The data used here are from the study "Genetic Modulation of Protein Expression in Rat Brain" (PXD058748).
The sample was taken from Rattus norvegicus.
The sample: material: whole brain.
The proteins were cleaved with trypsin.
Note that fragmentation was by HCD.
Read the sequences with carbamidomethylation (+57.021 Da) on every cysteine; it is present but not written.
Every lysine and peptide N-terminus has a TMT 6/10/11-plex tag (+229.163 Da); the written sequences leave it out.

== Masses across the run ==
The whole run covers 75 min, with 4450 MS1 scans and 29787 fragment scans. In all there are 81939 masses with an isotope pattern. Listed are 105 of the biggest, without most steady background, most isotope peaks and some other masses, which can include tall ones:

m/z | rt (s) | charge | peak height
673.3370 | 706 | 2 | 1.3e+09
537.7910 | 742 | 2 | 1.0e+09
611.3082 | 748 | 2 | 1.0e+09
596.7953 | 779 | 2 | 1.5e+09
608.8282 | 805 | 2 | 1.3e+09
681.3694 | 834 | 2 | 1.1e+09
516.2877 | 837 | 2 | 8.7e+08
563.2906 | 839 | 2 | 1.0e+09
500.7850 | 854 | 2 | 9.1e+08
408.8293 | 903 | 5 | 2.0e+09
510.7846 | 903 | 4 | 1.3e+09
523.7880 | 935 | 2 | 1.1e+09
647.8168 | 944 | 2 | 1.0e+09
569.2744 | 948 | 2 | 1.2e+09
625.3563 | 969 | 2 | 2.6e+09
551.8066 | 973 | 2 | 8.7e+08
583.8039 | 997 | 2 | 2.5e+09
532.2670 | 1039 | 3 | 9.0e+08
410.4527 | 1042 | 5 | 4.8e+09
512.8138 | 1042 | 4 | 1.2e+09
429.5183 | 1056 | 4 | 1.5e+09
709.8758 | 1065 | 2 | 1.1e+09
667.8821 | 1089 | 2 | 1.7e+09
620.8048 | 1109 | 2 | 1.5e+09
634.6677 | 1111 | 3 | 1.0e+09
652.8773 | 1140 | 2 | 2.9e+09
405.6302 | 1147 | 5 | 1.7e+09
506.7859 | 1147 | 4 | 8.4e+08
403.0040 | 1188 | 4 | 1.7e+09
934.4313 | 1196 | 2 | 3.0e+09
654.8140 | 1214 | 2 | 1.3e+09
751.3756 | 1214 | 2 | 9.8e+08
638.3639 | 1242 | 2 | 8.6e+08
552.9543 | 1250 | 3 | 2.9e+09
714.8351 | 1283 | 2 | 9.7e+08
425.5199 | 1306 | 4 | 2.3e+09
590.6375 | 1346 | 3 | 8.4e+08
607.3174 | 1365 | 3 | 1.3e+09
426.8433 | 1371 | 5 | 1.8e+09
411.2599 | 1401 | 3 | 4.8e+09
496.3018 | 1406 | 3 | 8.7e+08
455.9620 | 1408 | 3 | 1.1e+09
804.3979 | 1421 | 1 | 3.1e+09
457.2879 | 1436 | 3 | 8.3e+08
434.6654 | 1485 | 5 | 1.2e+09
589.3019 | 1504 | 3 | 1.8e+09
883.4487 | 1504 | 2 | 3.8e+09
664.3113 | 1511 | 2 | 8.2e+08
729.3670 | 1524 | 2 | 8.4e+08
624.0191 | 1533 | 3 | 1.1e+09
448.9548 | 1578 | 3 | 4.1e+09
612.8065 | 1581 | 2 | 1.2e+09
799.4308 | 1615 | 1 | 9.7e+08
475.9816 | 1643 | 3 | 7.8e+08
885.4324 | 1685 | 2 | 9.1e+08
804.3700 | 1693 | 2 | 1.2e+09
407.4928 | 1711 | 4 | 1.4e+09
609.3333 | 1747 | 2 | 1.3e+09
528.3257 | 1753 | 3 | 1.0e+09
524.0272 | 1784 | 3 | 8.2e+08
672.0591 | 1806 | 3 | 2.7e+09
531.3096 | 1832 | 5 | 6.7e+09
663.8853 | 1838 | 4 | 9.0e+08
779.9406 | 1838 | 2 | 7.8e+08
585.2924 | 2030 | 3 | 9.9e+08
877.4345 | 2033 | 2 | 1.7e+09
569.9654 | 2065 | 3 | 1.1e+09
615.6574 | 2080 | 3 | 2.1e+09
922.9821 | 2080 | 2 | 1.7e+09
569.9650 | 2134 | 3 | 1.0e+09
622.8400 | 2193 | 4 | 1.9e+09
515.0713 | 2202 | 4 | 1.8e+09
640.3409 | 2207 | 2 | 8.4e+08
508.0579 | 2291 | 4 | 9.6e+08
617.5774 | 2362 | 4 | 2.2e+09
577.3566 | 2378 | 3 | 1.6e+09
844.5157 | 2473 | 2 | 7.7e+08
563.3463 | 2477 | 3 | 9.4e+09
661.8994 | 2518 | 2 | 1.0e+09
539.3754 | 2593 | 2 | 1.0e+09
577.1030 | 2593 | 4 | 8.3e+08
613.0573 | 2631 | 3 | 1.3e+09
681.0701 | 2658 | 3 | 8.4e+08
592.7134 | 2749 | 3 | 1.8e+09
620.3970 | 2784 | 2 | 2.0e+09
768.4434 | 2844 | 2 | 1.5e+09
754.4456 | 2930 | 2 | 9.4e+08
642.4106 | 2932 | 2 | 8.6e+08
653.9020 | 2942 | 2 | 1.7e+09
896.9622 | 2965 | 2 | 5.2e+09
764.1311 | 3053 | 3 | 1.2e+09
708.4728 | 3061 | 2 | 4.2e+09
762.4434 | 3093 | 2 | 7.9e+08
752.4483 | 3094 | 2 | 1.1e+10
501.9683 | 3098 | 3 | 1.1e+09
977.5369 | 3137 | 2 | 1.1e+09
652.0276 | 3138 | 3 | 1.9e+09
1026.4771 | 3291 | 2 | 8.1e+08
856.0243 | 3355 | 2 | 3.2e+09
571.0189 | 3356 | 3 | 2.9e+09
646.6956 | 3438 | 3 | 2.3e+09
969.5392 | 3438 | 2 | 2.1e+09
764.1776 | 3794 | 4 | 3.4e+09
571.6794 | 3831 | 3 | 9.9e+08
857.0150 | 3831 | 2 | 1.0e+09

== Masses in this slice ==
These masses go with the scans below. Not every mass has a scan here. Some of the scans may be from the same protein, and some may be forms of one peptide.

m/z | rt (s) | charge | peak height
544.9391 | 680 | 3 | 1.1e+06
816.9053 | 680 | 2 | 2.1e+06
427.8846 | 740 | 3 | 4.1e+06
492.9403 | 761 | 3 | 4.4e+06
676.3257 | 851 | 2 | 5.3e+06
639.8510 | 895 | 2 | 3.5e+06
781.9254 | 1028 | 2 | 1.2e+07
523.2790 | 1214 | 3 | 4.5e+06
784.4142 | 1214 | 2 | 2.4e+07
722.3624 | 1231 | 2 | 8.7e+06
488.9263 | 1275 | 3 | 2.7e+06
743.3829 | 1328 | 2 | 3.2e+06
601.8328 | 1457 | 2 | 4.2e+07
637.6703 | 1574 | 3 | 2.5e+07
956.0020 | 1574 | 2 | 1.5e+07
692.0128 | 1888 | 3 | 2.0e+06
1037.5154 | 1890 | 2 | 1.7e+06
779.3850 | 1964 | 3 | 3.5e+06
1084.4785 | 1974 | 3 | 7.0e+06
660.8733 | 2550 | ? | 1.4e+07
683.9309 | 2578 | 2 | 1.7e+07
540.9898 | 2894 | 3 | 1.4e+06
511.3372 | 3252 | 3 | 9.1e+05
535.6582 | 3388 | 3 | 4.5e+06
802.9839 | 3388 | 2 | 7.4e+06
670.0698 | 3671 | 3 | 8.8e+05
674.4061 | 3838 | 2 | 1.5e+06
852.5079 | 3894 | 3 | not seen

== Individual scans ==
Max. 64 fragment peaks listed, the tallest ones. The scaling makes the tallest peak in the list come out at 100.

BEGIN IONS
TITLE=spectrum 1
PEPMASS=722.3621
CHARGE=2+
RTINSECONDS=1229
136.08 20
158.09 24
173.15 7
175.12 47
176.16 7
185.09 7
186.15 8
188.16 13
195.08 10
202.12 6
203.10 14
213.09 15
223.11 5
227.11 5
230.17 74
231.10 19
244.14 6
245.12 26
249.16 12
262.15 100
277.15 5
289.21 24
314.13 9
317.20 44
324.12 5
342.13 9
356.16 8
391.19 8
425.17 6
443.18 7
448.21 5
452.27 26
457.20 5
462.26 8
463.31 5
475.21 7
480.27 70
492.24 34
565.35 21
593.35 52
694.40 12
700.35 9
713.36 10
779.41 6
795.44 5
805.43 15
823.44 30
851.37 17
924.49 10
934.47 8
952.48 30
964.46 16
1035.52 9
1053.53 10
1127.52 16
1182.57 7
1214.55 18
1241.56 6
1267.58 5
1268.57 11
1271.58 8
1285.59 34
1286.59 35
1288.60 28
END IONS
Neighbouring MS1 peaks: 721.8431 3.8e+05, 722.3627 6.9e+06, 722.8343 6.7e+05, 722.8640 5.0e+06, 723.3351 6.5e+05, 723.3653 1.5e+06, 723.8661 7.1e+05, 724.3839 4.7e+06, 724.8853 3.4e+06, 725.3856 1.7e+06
Best hit: SYIETETESR (0.98)
From: Ankyrin 2 (Ank2, A0A0G2KAS9)
Fragment ions:
136.08  immonium Y
158.09  y1-NH3
175.12  y1
203.10  internal-ET-CO
213.09  internal-ET-H2O
230.17  tag ion
231.10  internal-ET
244.14  y2-H2O
245.12  y2-NH3
249.16  internal-YI-CO
262.15  y2
277.15  internal-YI
289.21  a1
317.20  b1
391.19  y3
452.27  a2
462.26  b2-H2O
475.21  y4-NH3
480.27  b2
492.24  y4
565.35  a3
593.35  b3
713.36  precursor-H2O²⁺
795.44  a5
805.43  b5-H2O
823.44  b5
851.37  y7
924.49  a6
934.47  b6-H2O
952.48  b6
964.46  y8
1035.52  b7-H2O
1053.53  b7
1127.52  y9
1182.57  b8

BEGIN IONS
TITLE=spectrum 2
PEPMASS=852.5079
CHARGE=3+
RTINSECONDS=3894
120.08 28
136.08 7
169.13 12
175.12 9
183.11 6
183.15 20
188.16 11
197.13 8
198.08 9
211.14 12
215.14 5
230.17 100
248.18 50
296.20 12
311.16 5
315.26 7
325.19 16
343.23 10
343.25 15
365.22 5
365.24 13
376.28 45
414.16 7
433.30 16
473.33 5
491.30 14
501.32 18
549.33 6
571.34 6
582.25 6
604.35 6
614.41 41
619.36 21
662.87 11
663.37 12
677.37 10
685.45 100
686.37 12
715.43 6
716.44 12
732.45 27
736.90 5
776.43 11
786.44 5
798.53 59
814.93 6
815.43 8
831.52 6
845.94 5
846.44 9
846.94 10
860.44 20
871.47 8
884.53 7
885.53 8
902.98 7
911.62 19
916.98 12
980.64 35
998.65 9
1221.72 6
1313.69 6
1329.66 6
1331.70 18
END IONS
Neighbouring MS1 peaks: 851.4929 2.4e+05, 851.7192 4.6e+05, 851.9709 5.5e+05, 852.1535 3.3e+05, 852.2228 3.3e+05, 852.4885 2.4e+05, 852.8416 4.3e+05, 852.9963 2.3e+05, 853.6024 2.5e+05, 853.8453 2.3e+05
Best hit: LSALALLSLLPSDNSVIQDK (0.99)
From: Importin N-terminal domain-containing protein (Ipo11, A0ABK0LEZ4)
Fragment ions:
183.15  internal-LP-CO
211.14  internal-LP
230.17  tag ion
315.26  a1
343.25  b1
376.28  y1
414.16  internal-PSDN
473.33  a3
491.30  y2
501.32  b3
614.41  b4
619.36  y3
685.45  b5
732.45  y4
798.53  b6
831.52  y5
911.62  b7
980.64  b8-H2O
998.65  b8
1313.69  y10-H2O
1331.70  y10

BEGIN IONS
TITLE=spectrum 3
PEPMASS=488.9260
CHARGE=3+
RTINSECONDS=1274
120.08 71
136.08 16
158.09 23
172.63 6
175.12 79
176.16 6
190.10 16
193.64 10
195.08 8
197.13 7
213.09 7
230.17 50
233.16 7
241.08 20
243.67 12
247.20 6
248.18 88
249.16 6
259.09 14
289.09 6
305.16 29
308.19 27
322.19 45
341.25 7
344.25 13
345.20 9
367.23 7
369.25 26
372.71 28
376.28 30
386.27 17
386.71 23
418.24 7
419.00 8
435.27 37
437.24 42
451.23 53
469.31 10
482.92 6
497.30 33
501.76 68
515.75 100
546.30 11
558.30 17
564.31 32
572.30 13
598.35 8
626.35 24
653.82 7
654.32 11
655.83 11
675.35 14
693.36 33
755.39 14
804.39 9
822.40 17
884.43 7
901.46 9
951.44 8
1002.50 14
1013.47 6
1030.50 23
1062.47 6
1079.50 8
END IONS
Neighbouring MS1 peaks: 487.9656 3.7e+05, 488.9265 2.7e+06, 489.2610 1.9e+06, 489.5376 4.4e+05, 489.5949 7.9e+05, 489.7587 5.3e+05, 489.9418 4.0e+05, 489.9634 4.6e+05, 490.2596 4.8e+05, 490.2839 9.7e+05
Best hit: RQEEEELFR (0.99)
From: GRB10 interacting GYF protein 1 (Gigyf1, A0ABK0LD97)
Fragment ions:
120.08  immonium F
158.09  y1-NH3
175.12  y1
193.64  b1²⁺
230.17  tag ion
241.08  internal-EE-H2O
249.16  b2-NH3²⁺
259.09  internal-EE
305.16  y2-NH3
322.19  y2
386.27  b1
386.71  b4²⁺
418.24  y3-NH3
435.27  y3
451.23  b5²⁺
482.92  precursor-H2O³⁺
497.30  b2-NH3
515.75  b6²⁺
546.30  y4-H2O
564.31  y4
572.30  b7²⁺
626.35  b3-NH3
675.35  y5-H2O
693.36  y5
755.39  b4-NH3
804.39  y6-H2O
822.40  y6
884.43  b5-NH3
901.46  b5
951.44  y7
1002.50  a6
1013.47  b6-NH3
1030.50  b6
1062.47  y8-NH3
1079.50  y8

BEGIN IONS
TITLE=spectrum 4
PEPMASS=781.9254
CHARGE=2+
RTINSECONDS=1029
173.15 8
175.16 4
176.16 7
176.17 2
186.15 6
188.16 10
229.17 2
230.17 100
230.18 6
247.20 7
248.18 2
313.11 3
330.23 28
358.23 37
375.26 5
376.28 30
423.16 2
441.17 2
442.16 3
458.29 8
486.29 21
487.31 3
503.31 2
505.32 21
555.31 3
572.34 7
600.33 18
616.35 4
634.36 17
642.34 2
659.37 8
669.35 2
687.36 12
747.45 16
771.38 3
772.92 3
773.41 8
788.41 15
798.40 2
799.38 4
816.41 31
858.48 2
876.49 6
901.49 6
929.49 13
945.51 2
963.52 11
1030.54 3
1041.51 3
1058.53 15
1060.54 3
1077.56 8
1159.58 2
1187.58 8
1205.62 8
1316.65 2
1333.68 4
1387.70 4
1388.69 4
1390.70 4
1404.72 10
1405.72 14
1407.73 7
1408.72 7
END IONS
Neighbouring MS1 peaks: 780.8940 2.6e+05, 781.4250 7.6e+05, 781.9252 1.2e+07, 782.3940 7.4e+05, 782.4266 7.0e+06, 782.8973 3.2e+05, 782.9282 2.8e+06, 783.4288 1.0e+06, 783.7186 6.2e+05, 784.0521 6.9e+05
Best hit: QQNSELEEK (0.99)
From: RCG45495, isoform CRA_a (Golga2, A6JU51)
Fragment ions:
230.17  tag ion
330.23  a1
358.23  b1
376.28  y1
458.29  a2
486.29  b2
487.31  y2-H2O
505.32  y2
572.34  a3
600.33  b3
616.35  y3-H2O
634.36  y3
659.37  a4
669.35  b4-H2O
687.36  b4
747.45  y4
772.92  precursor-H2O²⁺
773.41  precursor-NH3²⁺
788.41  a5
798.40  b5-H2O
799.38  b5-NH3
816.41  b5
858.48  y5-H2O
876.49  y5
901.49  a6
929.49  b6
945.51  y6-H2O
963.52  y6
1030.54  a7
1041.51  b7-NH3
1058.53  b7
1060.54  y7-NH3
1077.56  y7
1159.58  a8
1187.58  b8
1205.62  y8

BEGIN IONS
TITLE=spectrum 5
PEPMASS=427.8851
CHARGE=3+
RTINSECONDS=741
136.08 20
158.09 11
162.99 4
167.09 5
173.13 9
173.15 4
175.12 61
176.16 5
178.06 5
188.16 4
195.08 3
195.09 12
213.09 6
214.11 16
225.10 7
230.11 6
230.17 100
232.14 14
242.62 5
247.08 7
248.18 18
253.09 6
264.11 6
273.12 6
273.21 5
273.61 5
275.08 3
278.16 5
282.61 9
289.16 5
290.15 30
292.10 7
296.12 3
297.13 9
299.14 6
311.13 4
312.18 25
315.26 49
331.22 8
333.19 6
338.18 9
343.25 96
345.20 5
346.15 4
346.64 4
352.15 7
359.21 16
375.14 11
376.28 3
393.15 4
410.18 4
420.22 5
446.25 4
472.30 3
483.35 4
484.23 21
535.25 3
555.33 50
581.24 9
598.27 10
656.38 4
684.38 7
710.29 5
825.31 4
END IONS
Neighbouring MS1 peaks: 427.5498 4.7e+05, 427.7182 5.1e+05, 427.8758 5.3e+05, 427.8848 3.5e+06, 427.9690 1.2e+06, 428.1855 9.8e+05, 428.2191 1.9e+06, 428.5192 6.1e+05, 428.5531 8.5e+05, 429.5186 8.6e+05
Best hit: IPDENGHDR (0.99)
From: Ankyrin 2 (Ank2, A0A0G2KAS9)
Fragment ions:
158.09  y1-NH3
167.09  internal-GH-CO
175.12  y1
195.09  internal-GH
213.09  internal-PD
214.11  y3²⁺
225.10  internal-HD-CO
230.17  tag ion
242.62  y4²⁺
253.09  internal-HD
273.12  y2-NH3
290.15  y2
315.26  a1
343.25  b1
410.18  y3-NH3
484.23  y4
555.33  b3
581.24  y5-NH3
598.27  y5
656.38  a4
684.38  b4
710.29  y6-NH3
825.31  y7-NH3

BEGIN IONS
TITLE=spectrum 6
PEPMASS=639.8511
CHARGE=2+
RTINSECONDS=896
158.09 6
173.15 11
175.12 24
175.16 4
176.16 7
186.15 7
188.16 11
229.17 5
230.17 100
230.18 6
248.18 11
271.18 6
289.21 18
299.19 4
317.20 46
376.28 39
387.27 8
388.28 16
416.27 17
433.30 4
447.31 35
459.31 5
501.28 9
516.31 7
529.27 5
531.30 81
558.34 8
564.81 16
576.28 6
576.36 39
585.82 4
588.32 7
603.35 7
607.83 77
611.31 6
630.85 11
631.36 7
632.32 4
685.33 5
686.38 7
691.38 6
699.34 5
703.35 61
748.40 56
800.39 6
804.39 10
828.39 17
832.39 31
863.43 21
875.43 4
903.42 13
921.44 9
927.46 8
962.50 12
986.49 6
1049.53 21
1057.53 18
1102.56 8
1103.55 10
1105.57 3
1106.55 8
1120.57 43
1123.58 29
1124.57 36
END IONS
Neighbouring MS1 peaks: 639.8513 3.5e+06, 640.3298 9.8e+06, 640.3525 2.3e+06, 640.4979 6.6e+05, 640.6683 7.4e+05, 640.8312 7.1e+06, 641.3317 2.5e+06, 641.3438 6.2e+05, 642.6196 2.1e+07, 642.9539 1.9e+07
Best hit: SVDGDEAK (0.99)
From: Synaptotagmin-6 (Syt6, Q62746)
Fragment ions:
230.17  tag ion
289.21  a1
317.20  b1
376.28  y1
388.28  a2
416.27  b2
447.31  y2
531.30  b3
558.34  y3-H2O
576.36  y3
588.32  b4
630.85  precursor-H2O²⁺
685.33  b5-H2O
691.38  y4
703.35  b5
748.40  y5
804.39  a6
832.39  b6
863.43  y6
875.43  a7
903.42  b7
962.50  y7

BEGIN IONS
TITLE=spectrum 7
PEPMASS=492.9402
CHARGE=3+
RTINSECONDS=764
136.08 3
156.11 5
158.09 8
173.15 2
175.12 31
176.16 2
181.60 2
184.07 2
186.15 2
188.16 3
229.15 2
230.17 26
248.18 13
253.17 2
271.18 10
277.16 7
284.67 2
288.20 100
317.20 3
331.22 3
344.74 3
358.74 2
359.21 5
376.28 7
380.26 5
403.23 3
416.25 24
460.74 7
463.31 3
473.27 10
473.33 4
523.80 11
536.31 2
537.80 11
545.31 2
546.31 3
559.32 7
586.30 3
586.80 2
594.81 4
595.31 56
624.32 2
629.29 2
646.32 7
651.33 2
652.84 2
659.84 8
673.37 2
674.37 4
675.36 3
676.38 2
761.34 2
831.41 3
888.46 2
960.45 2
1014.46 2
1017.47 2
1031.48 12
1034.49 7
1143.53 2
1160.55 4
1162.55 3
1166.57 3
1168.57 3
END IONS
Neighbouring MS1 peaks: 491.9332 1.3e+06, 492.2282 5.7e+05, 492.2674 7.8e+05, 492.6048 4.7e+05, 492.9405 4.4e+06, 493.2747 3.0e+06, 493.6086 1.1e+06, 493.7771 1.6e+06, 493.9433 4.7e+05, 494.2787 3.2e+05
Best hit: EKDNEDLR (0.99)
From: La ribonucleoprotein 4 (Larp4, A0A8I6ABX4)
Fragment ions:
158.09  y1-NH3
175.12  y1
230.17  tag ion
271.18  y2-NH3
288.20  y2
331.22  a1
358.74  b2²⁺
359.21  b1
403.23  y3
416.25  b3²⁺
473.27  b4²⁺
537.80  b5²⁺
586.30  b6-H2O²⁺
586.80  b6-NH3²⁺
595.31  b6²⁺
629.29  y5-NH3
646.32  y5
761.34  y6

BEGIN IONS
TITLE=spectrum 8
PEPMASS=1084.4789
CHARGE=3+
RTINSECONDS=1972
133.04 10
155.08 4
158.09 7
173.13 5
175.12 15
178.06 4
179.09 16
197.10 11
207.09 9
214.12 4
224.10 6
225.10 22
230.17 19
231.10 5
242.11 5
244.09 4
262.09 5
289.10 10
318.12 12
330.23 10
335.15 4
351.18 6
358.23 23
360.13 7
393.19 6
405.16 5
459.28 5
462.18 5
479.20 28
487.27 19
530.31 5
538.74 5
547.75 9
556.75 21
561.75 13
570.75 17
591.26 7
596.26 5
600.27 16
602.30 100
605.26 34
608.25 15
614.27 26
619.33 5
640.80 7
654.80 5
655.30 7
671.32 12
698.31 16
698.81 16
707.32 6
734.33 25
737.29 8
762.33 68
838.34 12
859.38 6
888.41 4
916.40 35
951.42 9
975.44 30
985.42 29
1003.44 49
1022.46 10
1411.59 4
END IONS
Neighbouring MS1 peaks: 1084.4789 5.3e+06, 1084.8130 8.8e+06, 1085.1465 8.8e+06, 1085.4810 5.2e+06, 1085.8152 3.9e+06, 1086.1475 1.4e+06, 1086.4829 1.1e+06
Best hit: QEDCPGSHSVSLANETCQALTEEGSCR (0.99)
From: Ankyrin 2 (Ank2, A0A0G2KAS9)
Fragment ions:
133.04  immonium C(cam)
155.08  internal-PG
158.09  y1-NH3
175.12  y1
197.10  internal-SH-CO
207.09  internal-SH-H2O
224.10  internal-PGS-H2O
225.10  internal-SH
230.17  tag ion
231.10  y4-H2O²⁺
242.11  internal-PGS
244.09  internal-NE
262.09  internal-TC
289.10  internal-CQ
318.12  y2-NH3
330.23  a1
335.15  y2
358.23  b1
360.13  internal-CQA
405.16  y3-NH3
459.28  a2
462.18  y4-NH3
479.20  y4
487.27  b2
561.75  b8-H2O²⁺
570.75  b8²⁺
602.30  b3
605.26  b9-H2O²⁺
608.25  y5
614.27  b9²⁺
654.80  b10-H2O²⁺
655.30  b10-H2O²⁺ isotope
698.31  b11-H2O²⁺
698.81  b11-H2O²⁺ isotope
707.32  b11²⁺
734.33  a4
737.29  y6
762.33  b4
838.34  y7
859.38  b5
888.41  a6
916.40  b6
951.42  y8
975.44  a7
985.42  b7-H2O
1003.44  b7
1022.46  y9
1411.59  y12

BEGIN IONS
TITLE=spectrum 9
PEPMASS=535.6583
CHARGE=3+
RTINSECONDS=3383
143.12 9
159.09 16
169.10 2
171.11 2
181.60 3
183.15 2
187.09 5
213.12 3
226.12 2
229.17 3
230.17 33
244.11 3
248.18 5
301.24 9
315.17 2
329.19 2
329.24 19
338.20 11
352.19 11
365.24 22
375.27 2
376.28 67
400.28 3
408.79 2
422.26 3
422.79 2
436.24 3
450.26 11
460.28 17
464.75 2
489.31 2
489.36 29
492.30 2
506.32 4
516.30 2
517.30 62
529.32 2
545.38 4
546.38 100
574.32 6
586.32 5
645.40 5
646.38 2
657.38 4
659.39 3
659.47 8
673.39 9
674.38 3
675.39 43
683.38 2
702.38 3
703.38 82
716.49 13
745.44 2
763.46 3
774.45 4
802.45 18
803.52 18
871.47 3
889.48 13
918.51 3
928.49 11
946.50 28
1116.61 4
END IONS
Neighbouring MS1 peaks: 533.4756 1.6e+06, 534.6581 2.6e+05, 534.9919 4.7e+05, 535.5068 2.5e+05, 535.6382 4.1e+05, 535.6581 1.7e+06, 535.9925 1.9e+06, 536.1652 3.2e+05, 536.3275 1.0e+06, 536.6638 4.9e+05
Best hit: VMGWVSGLGLK (0.99)
From: Liprin-alpha-3 (Ppfia3, Q91Z79)
Fragment ions:
143.12  internal-GL-CO
159.09  immonium W
171.11  internal-GL
230.17  tag ion
244.11  internal-GW
301.24  a1
315.17  internal-SGLG
329.24  b1
376.28  y1
460.28  b2
489.31  a3
489.36  y2
517.30  b3
546.38  y3
659.47  y4
675.39  a4
703.38  b4
716.49  y5
774.45  a5
802.45  b5
803.52  y6
871.47  b6-H2O
889.48  b6
918.51  a7
928.49  b7-H2O
946.50  b7
1116.61  b9

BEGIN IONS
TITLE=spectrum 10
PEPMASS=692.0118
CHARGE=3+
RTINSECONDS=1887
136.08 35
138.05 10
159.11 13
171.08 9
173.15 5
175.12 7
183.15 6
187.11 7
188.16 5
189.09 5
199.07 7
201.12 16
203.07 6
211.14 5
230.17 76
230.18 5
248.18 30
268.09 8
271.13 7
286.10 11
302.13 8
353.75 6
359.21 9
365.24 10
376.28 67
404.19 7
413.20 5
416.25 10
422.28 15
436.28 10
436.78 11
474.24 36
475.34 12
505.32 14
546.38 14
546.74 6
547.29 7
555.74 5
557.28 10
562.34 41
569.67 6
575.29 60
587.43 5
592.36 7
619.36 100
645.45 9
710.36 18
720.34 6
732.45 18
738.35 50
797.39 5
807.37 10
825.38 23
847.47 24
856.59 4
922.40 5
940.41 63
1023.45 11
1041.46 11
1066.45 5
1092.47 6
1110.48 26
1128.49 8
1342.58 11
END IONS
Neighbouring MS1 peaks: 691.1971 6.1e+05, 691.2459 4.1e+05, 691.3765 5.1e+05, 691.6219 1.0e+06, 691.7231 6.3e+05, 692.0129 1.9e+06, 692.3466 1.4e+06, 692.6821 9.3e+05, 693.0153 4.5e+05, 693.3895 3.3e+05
Best hit: EDTYSDTSVDLGGEK (0.99)
From: Nuclear pore complex protein Nup133 (Nup133, D3Z8B2)
Fragment ions:
136.08  immonium Y
159.11  internal-SV-CO
171.08  internal-TS-H2O
187.11  internal-SV
189.09  internal-TS
203.07  internal-SD
230.17  tag ion
302.13  internal-SVD
359.21  b1
376.28  y1
474.24  b2
505.32  y2
547.29  a3
557.28  b3-H2O
562.34  y3
575.29  b3
619.36  y4
710.36  a4
720.34  b4-H2O
732.45  y5
738.35  b4
797.39  a5
807.37  b5-H2O
825.38  b5
847.47  y6
922.40  b6-H2O
940.41  b6
1023.45  b7-H2O
1041.46  b7
1110.48  b8-H2O
1128.49  b8
1342.58  b10

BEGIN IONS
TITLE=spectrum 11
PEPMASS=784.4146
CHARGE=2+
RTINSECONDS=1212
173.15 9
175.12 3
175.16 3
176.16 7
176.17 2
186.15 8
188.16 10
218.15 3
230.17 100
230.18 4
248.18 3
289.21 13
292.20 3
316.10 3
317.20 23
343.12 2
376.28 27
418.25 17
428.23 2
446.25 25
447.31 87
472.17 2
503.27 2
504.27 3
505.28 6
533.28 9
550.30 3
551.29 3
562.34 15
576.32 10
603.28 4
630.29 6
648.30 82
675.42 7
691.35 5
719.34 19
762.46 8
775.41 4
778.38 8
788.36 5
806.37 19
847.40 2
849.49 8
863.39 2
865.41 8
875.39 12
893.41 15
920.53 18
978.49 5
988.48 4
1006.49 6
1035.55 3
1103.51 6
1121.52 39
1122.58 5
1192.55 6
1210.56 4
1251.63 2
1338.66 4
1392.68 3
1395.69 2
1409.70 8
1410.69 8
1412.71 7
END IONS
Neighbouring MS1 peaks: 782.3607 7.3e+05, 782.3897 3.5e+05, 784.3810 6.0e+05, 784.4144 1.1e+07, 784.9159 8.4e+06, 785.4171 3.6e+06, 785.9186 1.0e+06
Best hit: SESDASSLDAK (0.99)
From: Ankyrin 2 (Ank2, A0A0G2KAS9)
Fragment ions:
230.17  tag ion
289.21  a1
317.20  b1
376.28  y1
418.25  a2
428.23  b2-H2O
446.25  b2
447.31  y2
505.28  a3
533.28  b3
562.34  y3
630.29  b4-H2O
648.30  b4
675.42  y4
691.35  a5
719.34  b5
762.46  y5
775.41  precursor-H2O²⁺
778.38  a6
788.36  b6-H2O
806.37  b6
849.49  y6
865.41  a7
875.39  b7-H2O
893.41  b7
920.53  y7
978.49  a8
988.48  b8-H2O
1006.49  b8
1035.55  y8
1103.51  b9-H2O
1121.52  b9
1122.58  y9
1192.55  b10
1251.63  y10

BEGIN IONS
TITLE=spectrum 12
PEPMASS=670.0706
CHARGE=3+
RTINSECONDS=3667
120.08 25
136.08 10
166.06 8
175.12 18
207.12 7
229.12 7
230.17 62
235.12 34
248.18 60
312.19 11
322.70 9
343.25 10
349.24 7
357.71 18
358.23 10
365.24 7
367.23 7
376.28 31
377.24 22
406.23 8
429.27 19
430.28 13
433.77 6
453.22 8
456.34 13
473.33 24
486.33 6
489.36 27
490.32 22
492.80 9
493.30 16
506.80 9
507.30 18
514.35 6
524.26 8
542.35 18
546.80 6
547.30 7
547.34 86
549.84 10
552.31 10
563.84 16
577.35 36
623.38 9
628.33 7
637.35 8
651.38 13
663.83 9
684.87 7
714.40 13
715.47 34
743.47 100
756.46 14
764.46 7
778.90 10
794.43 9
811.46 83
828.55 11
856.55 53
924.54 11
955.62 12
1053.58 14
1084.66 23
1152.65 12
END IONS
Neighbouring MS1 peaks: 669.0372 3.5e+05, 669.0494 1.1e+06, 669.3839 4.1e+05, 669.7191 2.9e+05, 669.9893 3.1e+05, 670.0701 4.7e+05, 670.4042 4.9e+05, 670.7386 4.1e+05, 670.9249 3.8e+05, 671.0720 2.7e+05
Best hit: FLGPVIVEIPHFAALR (0.99)
From: Ankyrin 2 (Ank2, A0A0G2KAS9)
Fragment ions:
120.08  immonium F
175.12  y1
207.12  internal-PH-CO
229.12  internal-VE
230.17  tag ion
235.12  internal-PH
349.24  a1
357.71  y6²⁺
377.24  b1
406.23  y7²⁺
430.28  y4
453.22  internal-PHFA
490.32  b2
524.26  internal-PHFAA
547.34  b3
577.35  y5
637.35  internal-PHFAAL
714.40  y6
715.47  a5
743.47  b5
794.43  y7-NH3
811.46  y7
828.55  a6
856.55  b6
924.54  y8
955.62  b7
1053.58  y9
1084.66  b8
1152.65  y10

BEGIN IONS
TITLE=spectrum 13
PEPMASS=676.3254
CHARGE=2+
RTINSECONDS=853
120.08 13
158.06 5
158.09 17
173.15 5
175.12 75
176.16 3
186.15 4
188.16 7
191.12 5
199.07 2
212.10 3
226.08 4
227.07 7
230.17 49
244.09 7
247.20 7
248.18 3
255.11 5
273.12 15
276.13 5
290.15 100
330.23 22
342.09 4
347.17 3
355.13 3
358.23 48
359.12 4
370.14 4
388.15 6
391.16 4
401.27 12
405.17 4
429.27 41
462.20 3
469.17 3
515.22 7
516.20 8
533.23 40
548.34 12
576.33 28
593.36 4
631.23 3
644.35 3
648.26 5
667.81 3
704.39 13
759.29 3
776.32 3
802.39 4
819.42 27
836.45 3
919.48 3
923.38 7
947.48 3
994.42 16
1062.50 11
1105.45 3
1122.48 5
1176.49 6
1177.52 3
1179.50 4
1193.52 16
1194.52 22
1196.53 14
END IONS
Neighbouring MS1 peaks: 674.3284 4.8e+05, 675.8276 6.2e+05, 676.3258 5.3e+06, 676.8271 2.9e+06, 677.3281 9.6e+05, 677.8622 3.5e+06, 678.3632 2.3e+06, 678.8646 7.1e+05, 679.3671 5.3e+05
Best hit: QAFQDQDDR (0.99)
From: Gfo/Idh/MocA-like oxidoreductase domain containing 1 (Gfod1, A0ABK0L8X2)
Fragment ions:
120.08  immonium F
158.09  y1-NH3
175.12  y1
230.17  tag ion
244.09  internal-QD
273.12  y2-NH3
276.13  internal-FQ
290.15  y2
330.23  a1
347.17  internal-AFQ
358.23  b1
359.12  internal-DQD
388.15  y3-NH3
391.16  internal-FQD
401.27  a2
405.17  y3
429.27  b2
462.20  y7²⁺
515.22  y4-H2O
516.20  y4-NH3
533.23  y4
548.34  a3
576.33  b3
631.23  y5-NH3
648.26  y5
667.81  precursor-NH3²⁺
704.39  b4
759.29  y6-NH3
776.32  y6
802.39  b5-NH3
819.42  b5
919.48  a6
923.38  y7
947.48  b6
994.42  y8
1062.50  b7
1177.52  b8

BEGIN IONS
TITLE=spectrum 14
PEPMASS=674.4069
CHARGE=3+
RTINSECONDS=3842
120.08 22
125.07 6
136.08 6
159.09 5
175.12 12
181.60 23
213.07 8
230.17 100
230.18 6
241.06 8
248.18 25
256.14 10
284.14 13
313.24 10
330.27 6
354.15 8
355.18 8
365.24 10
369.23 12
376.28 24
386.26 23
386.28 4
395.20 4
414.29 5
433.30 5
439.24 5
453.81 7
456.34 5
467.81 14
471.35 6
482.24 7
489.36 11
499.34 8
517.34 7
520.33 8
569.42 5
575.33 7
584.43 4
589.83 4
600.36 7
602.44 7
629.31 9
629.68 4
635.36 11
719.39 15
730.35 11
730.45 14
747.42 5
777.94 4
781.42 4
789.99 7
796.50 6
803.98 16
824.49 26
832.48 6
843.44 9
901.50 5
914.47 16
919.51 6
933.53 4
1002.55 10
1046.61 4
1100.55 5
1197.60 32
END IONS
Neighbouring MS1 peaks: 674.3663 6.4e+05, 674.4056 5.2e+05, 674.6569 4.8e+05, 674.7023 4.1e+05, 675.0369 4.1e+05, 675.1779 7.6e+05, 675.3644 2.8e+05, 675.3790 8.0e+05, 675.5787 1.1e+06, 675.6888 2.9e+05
Best hit: FNLDLSTVTQALLK (0.90)
From: Telomeric repeat-binding factor 2-interacting protein 1 (Terf2ip, Q5EAN7)
Fragment ions:
120.08  immonium F
230.17  tag ion
376.28  y1
471.35  y2-H2O
489.36  y2
584.43  y3-H2O
602.44  y3
719.39  b4
832.48  b5
901.50  b6-H2O
919.51  b6
1002.55  b7-H2O

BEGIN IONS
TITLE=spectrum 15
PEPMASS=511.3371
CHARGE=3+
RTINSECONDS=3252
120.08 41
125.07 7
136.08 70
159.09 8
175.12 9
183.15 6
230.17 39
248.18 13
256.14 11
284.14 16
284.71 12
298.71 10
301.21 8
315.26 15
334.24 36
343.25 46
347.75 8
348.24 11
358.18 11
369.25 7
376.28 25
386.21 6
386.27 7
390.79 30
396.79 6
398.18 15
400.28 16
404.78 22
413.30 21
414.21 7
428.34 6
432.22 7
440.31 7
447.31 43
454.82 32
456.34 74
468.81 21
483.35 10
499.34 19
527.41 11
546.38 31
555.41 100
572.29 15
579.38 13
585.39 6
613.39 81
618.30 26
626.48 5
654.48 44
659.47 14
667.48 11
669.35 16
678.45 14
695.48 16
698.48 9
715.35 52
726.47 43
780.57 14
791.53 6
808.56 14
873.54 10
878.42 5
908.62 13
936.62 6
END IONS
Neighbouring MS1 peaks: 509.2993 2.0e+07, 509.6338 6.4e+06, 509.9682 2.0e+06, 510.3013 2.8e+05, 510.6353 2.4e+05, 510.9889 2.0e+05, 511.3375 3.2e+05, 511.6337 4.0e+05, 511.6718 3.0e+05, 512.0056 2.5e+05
Best hit: AVVNIFLVAK (0.99)
From: Vesicular inhibitory amino acid transporter (Slc32a1, O35458)
Fragment ions:
120.08  immonium F
230.17  tag ion
301.21  b1
376.28  y1
400.28  b2
447.31  y2
499.34  b3
546.38  y3
585.39  a4
613.39  b4
659.47  y4
698.48  a5
726.47  b5
873.54  b6

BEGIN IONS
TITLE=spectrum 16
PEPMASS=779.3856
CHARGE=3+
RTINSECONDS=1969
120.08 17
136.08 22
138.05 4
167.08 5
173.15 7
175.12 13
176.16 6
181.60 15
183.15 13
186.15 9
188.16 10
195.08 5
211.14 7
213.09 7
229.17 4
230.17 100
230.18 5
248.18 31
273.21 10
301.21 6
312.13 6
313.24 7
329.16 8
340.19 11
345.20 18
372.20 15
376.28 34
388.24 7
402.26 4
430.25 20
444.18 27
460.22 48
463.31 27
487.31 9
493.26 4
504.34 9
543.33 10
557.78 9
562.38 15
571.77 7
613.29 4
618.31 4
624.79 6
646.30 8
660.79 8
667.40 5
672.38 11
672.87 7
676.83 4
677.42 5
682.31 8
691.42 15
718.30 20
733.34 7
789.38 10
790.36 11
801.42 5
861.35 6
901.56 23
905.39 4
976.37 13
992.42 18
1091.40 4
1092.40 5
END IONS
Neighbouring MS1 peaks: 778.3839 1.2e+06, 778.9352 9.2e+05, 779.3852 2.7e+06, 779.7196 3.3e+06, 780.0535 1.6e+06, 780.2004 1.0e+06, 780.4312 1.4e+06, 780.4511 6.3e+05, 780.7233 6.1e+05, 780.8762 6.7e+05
Best hit: DDWSGSDGRDDPIEVSK (0.99)
From: Nuclear pore complex protein Nup133 (Nup133, D3Z8B2)
Fragment ions:
230.17  tag ion
329.16  internal-DGR
340.19  internal-PIE
345.20  b1
376.28  y1
444.18  internal-DGRD
460.22  b2
463.31  y2
562.38  y3
618.31  a3
646.30  b3
660.79  b10²⁺
672.87  y10²⁺
691.42  y4
718.30  b11²⁺
733.34  b4
790.36  b5
901.56  y6
992.42  b7

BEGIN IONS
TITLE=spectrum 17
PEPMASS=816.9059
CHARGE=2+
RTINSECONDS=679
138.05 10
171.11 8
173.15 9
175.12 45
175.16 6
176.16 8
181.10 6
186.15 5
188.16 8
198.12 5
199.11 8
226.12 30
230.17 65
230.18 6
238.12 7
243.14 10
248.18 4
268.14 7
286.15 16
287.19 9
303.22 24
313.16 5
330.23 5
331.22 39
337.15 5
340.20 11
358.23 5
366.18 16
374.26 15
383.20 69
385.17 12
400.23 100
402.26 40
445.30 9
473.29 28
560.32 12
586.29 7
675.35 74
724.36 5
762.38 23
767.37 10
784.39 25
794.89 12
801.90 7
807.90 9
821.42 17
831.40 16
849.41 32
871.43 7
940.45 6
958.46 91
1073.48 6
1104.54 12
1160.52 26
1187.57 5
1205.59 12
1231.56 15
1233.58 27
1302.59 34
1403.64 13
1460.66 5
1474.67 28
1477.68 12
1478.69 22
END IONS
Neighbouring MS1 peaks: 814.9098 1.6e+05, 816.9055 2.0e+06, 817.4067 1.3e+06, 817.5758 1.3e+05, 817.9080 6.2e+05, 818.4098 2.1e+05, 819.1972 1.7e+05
Best hit: TAASDSSPTGEPQR (0.99)
From: Vacuolar fusion protein MON1 homolog (Mon1b, A0A8I6G3S1)
Fragment ions:
171.11  internal-PT-CO
175.12  y1
181.10  internal-PT-H2O
198.12  internal-PQ-CO
199.11  internal-PT
226.12  internal-PQ
230.17  tag ion
286.15  y2-NH3
303.22  a1
331.22  b1
374.26  a2
383.20  y3-NH3
385.17  internal-PTGE
400.23  y3
402.26  b2
445.30  a3
473.29  b3
560.32  b4
586.29  y5
675.35  b5
762.38  b6
767.37  y7-NH3
784.39  y7
807.90  precursor-H2O²⁺
821.42  a7
831.40  b7-H2O
849.41  b7
871.43  y8
940.45  y9-H2O
958.46  y9
1073.48  y10
1104.54  b10
1160.52  y11
1205.59  a11
1231.56  y12
1233.58  b11
1302.59  y13

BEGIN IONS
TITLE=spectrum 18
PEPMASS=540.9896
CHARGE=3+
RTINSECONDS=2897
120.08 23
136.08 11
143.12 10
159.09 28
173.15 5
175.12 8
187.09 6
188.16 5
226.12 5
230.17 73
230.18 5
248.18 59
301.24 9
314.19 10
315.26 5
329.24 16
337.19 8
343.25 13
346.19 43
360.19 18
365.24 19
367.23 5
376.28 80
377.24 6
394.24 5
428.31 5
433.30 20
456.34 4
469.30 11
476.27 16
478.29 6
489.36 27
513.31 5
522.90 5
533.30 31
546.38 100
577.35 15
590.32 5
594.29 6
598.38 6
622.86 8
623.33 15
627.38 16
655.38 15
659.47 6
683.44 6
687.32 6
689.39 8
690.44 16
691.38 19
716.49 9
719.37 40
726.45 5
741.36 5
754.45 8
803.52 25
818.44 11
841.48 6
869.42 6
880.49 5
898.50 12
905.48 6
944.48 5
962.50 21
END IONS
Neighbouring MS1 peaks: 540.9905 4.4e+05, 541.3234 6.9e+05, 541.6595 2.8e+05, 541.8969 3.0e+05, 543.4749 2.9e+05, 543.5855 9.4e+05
Relative to scan 9, the neutral mass is about 15.99 Da heavier. Recurring here: scan 9's b1, y1, y2, y3, y4, y5 and y6. Shifted by that mass: scan 9's b2 to 476.27, b3 to 533.30, b4 to 719.37, b5 to 818.44, b6 to 905.48.
Best hit: VM[+15.9949]GWVSGLGLK (0.99)
From: Liprin-alpha-3 (Ppfia3, Q91Z79)
Fragment ions:
159.09  immonium W
230.17  tag ion
301.24  a1
329.24  b1
376.28  y1
469.30  b3-CH4SO
476.27  b2
489.36  y2
533.30  b3
546.38  y3
655.38  b4-CH4SO
659.47  y4
691.38  a4
716.49  y5
719.37  b4
754.45  b5-CH4SO
803.52  y6
818.44  b5
841.48  b6-CH4SO
898.50  b7-CH4SO
905.48  b6
944.48  b7-H2O
962.50  b7

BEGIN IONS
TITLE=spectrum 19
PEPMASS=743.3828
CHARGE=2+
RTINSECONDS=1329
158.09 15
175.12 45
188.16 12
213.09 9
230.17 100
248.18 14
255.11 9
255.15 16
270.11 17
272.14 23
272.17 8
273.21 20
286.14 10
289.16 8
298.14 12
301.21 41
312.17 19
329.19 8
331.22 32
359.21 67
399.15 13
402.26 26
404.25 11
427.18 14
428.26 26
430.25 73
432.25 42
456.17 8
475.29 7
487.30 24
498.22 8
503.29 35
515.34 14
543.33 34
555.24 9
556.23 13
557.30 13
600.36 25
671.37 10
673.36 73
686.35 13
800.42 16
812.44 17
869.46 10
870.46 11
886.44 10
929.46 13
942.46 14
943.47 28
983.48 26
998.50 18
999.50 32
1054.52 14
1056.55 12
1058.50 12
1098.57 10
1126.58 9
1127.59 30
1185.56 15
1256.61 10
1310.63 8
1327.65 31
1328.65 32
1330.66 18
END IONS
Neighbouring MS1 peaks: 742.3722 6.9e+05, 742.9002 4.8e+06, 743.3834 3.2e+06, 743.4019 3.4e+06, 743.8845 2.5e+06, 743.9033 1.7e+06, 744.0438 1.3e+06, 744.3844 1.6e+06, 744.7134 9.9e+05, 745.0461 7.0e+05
Best hit: AMAPAEEEVGPR (0.99)
From: Calmodulin regulated spectrin-associated protein family, member 3 (Camsap3, A0A8I6AHT4)
Fragment ions:
158.09  y1-NH3
175.12  y1
230.17  tag ion
255.15  y2-NH3
272.17  y2
273.21  a1
286.14  internal-EVG
298.14  internal-PAE
301.21  b1
312.17  y3-NH3
329.19  y3
404.25  a2
427.18  internal-PAEE
428.26  y4
432.25  b2
475.29  a3
503.29  b3
556.23  internal-PAEEE
557.30  y5
671.37  b5
686.35  y6
800.42  b6
929.46  b7
983.48  y9
1054.52  y10
1058.50  b8
1185.56  y11
Another precursor seems to contribute: EAIGPDGEVVNR (2+, m/z 742.90): y2 289.16, b2 430.25, y4 487.30, b3 543.33, b4 600.36, y6 673.36, b6 812.44, b7 869.46, y9 942.46, b8 998.50, y11 1126.58

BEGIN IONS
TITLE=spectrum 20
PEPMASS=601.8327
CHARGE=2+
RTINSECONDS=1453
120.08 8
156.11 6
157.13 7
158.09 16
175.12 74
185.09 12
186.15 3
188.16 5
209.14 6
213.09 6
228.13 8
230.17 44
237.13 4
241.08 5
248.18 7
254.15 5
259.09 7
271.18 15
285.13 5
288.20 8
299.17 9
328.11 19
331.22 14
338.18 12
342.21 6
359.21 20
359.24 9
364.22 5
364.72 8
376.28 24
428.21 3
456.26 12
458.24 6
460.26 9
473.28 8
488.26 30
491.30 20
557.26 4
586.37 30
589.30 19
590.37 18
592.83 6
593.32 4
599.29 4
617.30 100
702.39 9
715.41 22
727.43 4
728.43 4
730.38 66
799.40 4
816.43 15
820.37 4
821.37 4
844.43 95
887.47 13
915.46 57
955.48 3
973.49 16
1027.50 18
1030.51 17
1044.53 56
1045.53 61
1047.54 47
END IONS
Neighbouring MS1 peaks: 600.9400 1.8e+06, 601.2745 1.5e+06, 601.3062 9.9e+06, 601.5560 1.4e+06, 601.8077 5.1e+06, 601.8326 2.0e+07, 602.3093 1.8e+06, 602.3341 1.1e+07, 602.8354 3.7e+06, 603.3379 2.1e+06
Best hit: EEELNAIR (0.99)
From: Kinectin 1 (Ktn1, A0A8I6A4W2)
Fragment ions:
158.09  y1-NH3
175.12  y1
228.13  internal-LN
230.17  tag ion
241.08  internal-EE-H2O
259.09  internal-EE
271.18  y2-NH3
288.20  y2
299.17  internal-LNA
331.22  a1
342.21  y3-NH3
359.21  b1
359.24  y3
428.21  internal-ELNA
456.26  y4-NH3
460.26  a2
473.28  y4
488.26  b2
586.37  y5
589.30  a3
592.83  precursor-H2O²⁺
593.32  precursor-NH3²⁺
599.29  b3-H2O
617.30  b3
702.39  a4
715.41  y6
730.38  b4
816.43  a5
844.43  b5
887.47  a6
915.46  b6

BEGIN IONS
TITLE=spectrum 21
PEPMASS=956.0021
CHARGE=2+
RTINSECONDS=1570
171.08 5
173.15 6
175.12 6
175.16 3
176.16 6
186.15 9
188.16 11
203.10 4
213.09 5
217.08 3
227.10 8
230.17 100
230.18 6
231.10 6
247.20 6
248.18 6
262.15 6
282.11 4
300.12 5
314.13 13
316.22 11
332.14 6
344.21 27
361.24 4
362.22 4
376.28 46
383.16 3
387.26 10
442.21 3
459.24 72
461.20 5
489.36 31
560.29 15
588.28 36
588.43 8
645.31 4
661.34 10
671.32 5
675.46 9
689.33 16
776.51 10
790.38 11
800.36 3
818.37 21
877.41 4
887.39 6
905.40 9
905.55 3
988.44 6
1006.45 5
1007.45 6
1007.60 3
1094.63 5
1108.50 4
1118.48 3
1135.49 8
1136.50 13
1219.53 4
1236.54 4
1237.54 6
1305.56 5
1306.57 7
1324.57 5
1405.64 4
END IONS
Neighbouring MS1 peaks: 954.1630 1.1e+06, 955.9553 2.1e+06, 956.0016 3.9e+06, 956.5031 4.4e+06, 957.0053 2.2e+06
Best hit: NDETESTETSVLK (0.99)
From: Ankyrin 2 (Ank2, A0A0G2KAS9)
Fragment ions:
203.10  internal-ET-CO
213.09  internal-ET-H2O
217.08  internal-ES
230.17  tag ion
231.10  internal-ET
314.13  internal-TET-H2O
316.22  a1
332.14  internal-TET
344.21  b1
376.28  y1
442.21  b2-NH3
459.24  b2
489.36  y2
560.29  a3
588.28  b3
588.43  y3
661.34  a4
671.32  b4-H2O
675.46  y4
689.33  b4
776.51  y5
790.38  a5
800.36  b5-H2O
818.37  b5
877.41  a6
887.39  b6-H2O
905.40  b6
905.55  y6
988.44  b7-H2O
1006.45  b7
1007.45  b7 isotope
1135.49  b8
1236.54  b9
1237.54  b9 isotope
1305.56  b10-H2O
1306.57  b10-H2O isotope

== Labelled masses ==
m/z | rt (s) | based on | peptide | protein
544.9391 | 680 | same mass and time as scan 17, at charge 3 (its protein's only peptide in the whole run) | TAASDSSPTGEPQR | Mon1b (rests on one peptide)
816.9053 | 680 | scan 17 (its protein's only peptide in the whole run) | TAASDSSPTGEPQR | Mon1b (rests on one peptide)
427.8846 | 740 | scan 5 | IPDENGHDR | Ank2
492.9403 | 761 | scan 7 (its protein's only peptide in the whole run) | EKDNEDLR | Larp4 (rests on one peptide)
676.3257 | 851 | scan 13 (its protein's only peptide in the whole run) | QAFQDQDDR | Gfod1 (rests on one peptide)
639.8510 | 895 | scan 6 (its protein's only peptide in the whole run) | SVDGDEAK | Syt6 (rests on one peptide)
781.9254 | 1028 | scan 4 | QQNSELEEK | Golga2
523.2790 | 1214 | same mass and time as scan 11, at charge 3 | SESDASSLDAK | Ank2
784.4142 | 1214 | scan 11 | SESDASSLDAK | Ank2
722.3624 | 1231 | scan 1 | SYIETETESR | Ank2
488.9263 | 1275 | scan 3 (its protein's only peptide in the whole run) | RQEEEELFR | Gigyf1 (rests on one peptide)
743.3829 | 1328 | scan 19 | AMAPAEEEVGPR | Camsap3
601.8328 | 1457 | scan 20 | EEELNAIR | Ktn1
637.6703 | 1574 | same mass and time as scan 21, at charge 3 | NDETESTETSVLK | Ank2
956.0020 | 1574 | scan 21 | NDETESTETSVLK | Ank2
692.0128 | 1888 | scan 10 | EDTYSDTSVDLGGEK | Nup133
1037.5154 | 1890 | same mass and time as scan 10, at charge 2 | EDTYSDTSVDLGGEK | Nup133
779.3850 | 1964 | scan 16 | DDWSGSDGRDDPIEVSK | Nup133
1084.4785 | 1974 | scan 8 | QEDCPGSHSVSLANETCQALTEEGSCR | Ank2
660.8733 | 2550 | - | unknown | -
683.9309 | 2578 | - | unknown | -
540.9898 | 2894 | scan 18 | VM[+15.9949]GWVSGLGLK | Ppfia3
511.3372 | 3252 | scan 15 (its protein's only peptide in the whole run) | AVVNIFLVAK | Slc32a1 (rests on one peptide)
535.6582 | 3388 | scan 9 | VMGWVSGLGLK | Ppfia3
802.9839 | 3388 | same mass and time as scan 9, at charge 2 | VMGWVSGLGLK | Ppfia3
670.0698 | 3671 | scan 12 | FLGPVIVEIPHFAALR | Ank2
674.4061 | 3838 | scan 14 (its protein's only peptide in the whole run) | FNLDLSTVTQALLK | Terf2ip (rests on one peptide)
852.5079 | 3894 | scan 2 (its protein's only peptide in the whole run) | LSALALLSLLPSDNSVIQDK | Ipo11 (rests on one peptide)

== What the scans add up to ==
- Scans 1, 5, 8, 11, 12 and 21: 6 peptides of Ankyrin 2 (Ank2, A0A0G2KAS9). These scans cover residues 1088-1103, 1491-1503, 2336-2362, 3397-3407, 3416-3425 and 3557-3565 of its 4013 residues.
- Scans 10 and 16: 2 peptides of Nuclear pore complex protein Nup133 (Nup133, D3Z8B2). These scans cover residues 192-206 and 1079-1095 of its 1154 residues.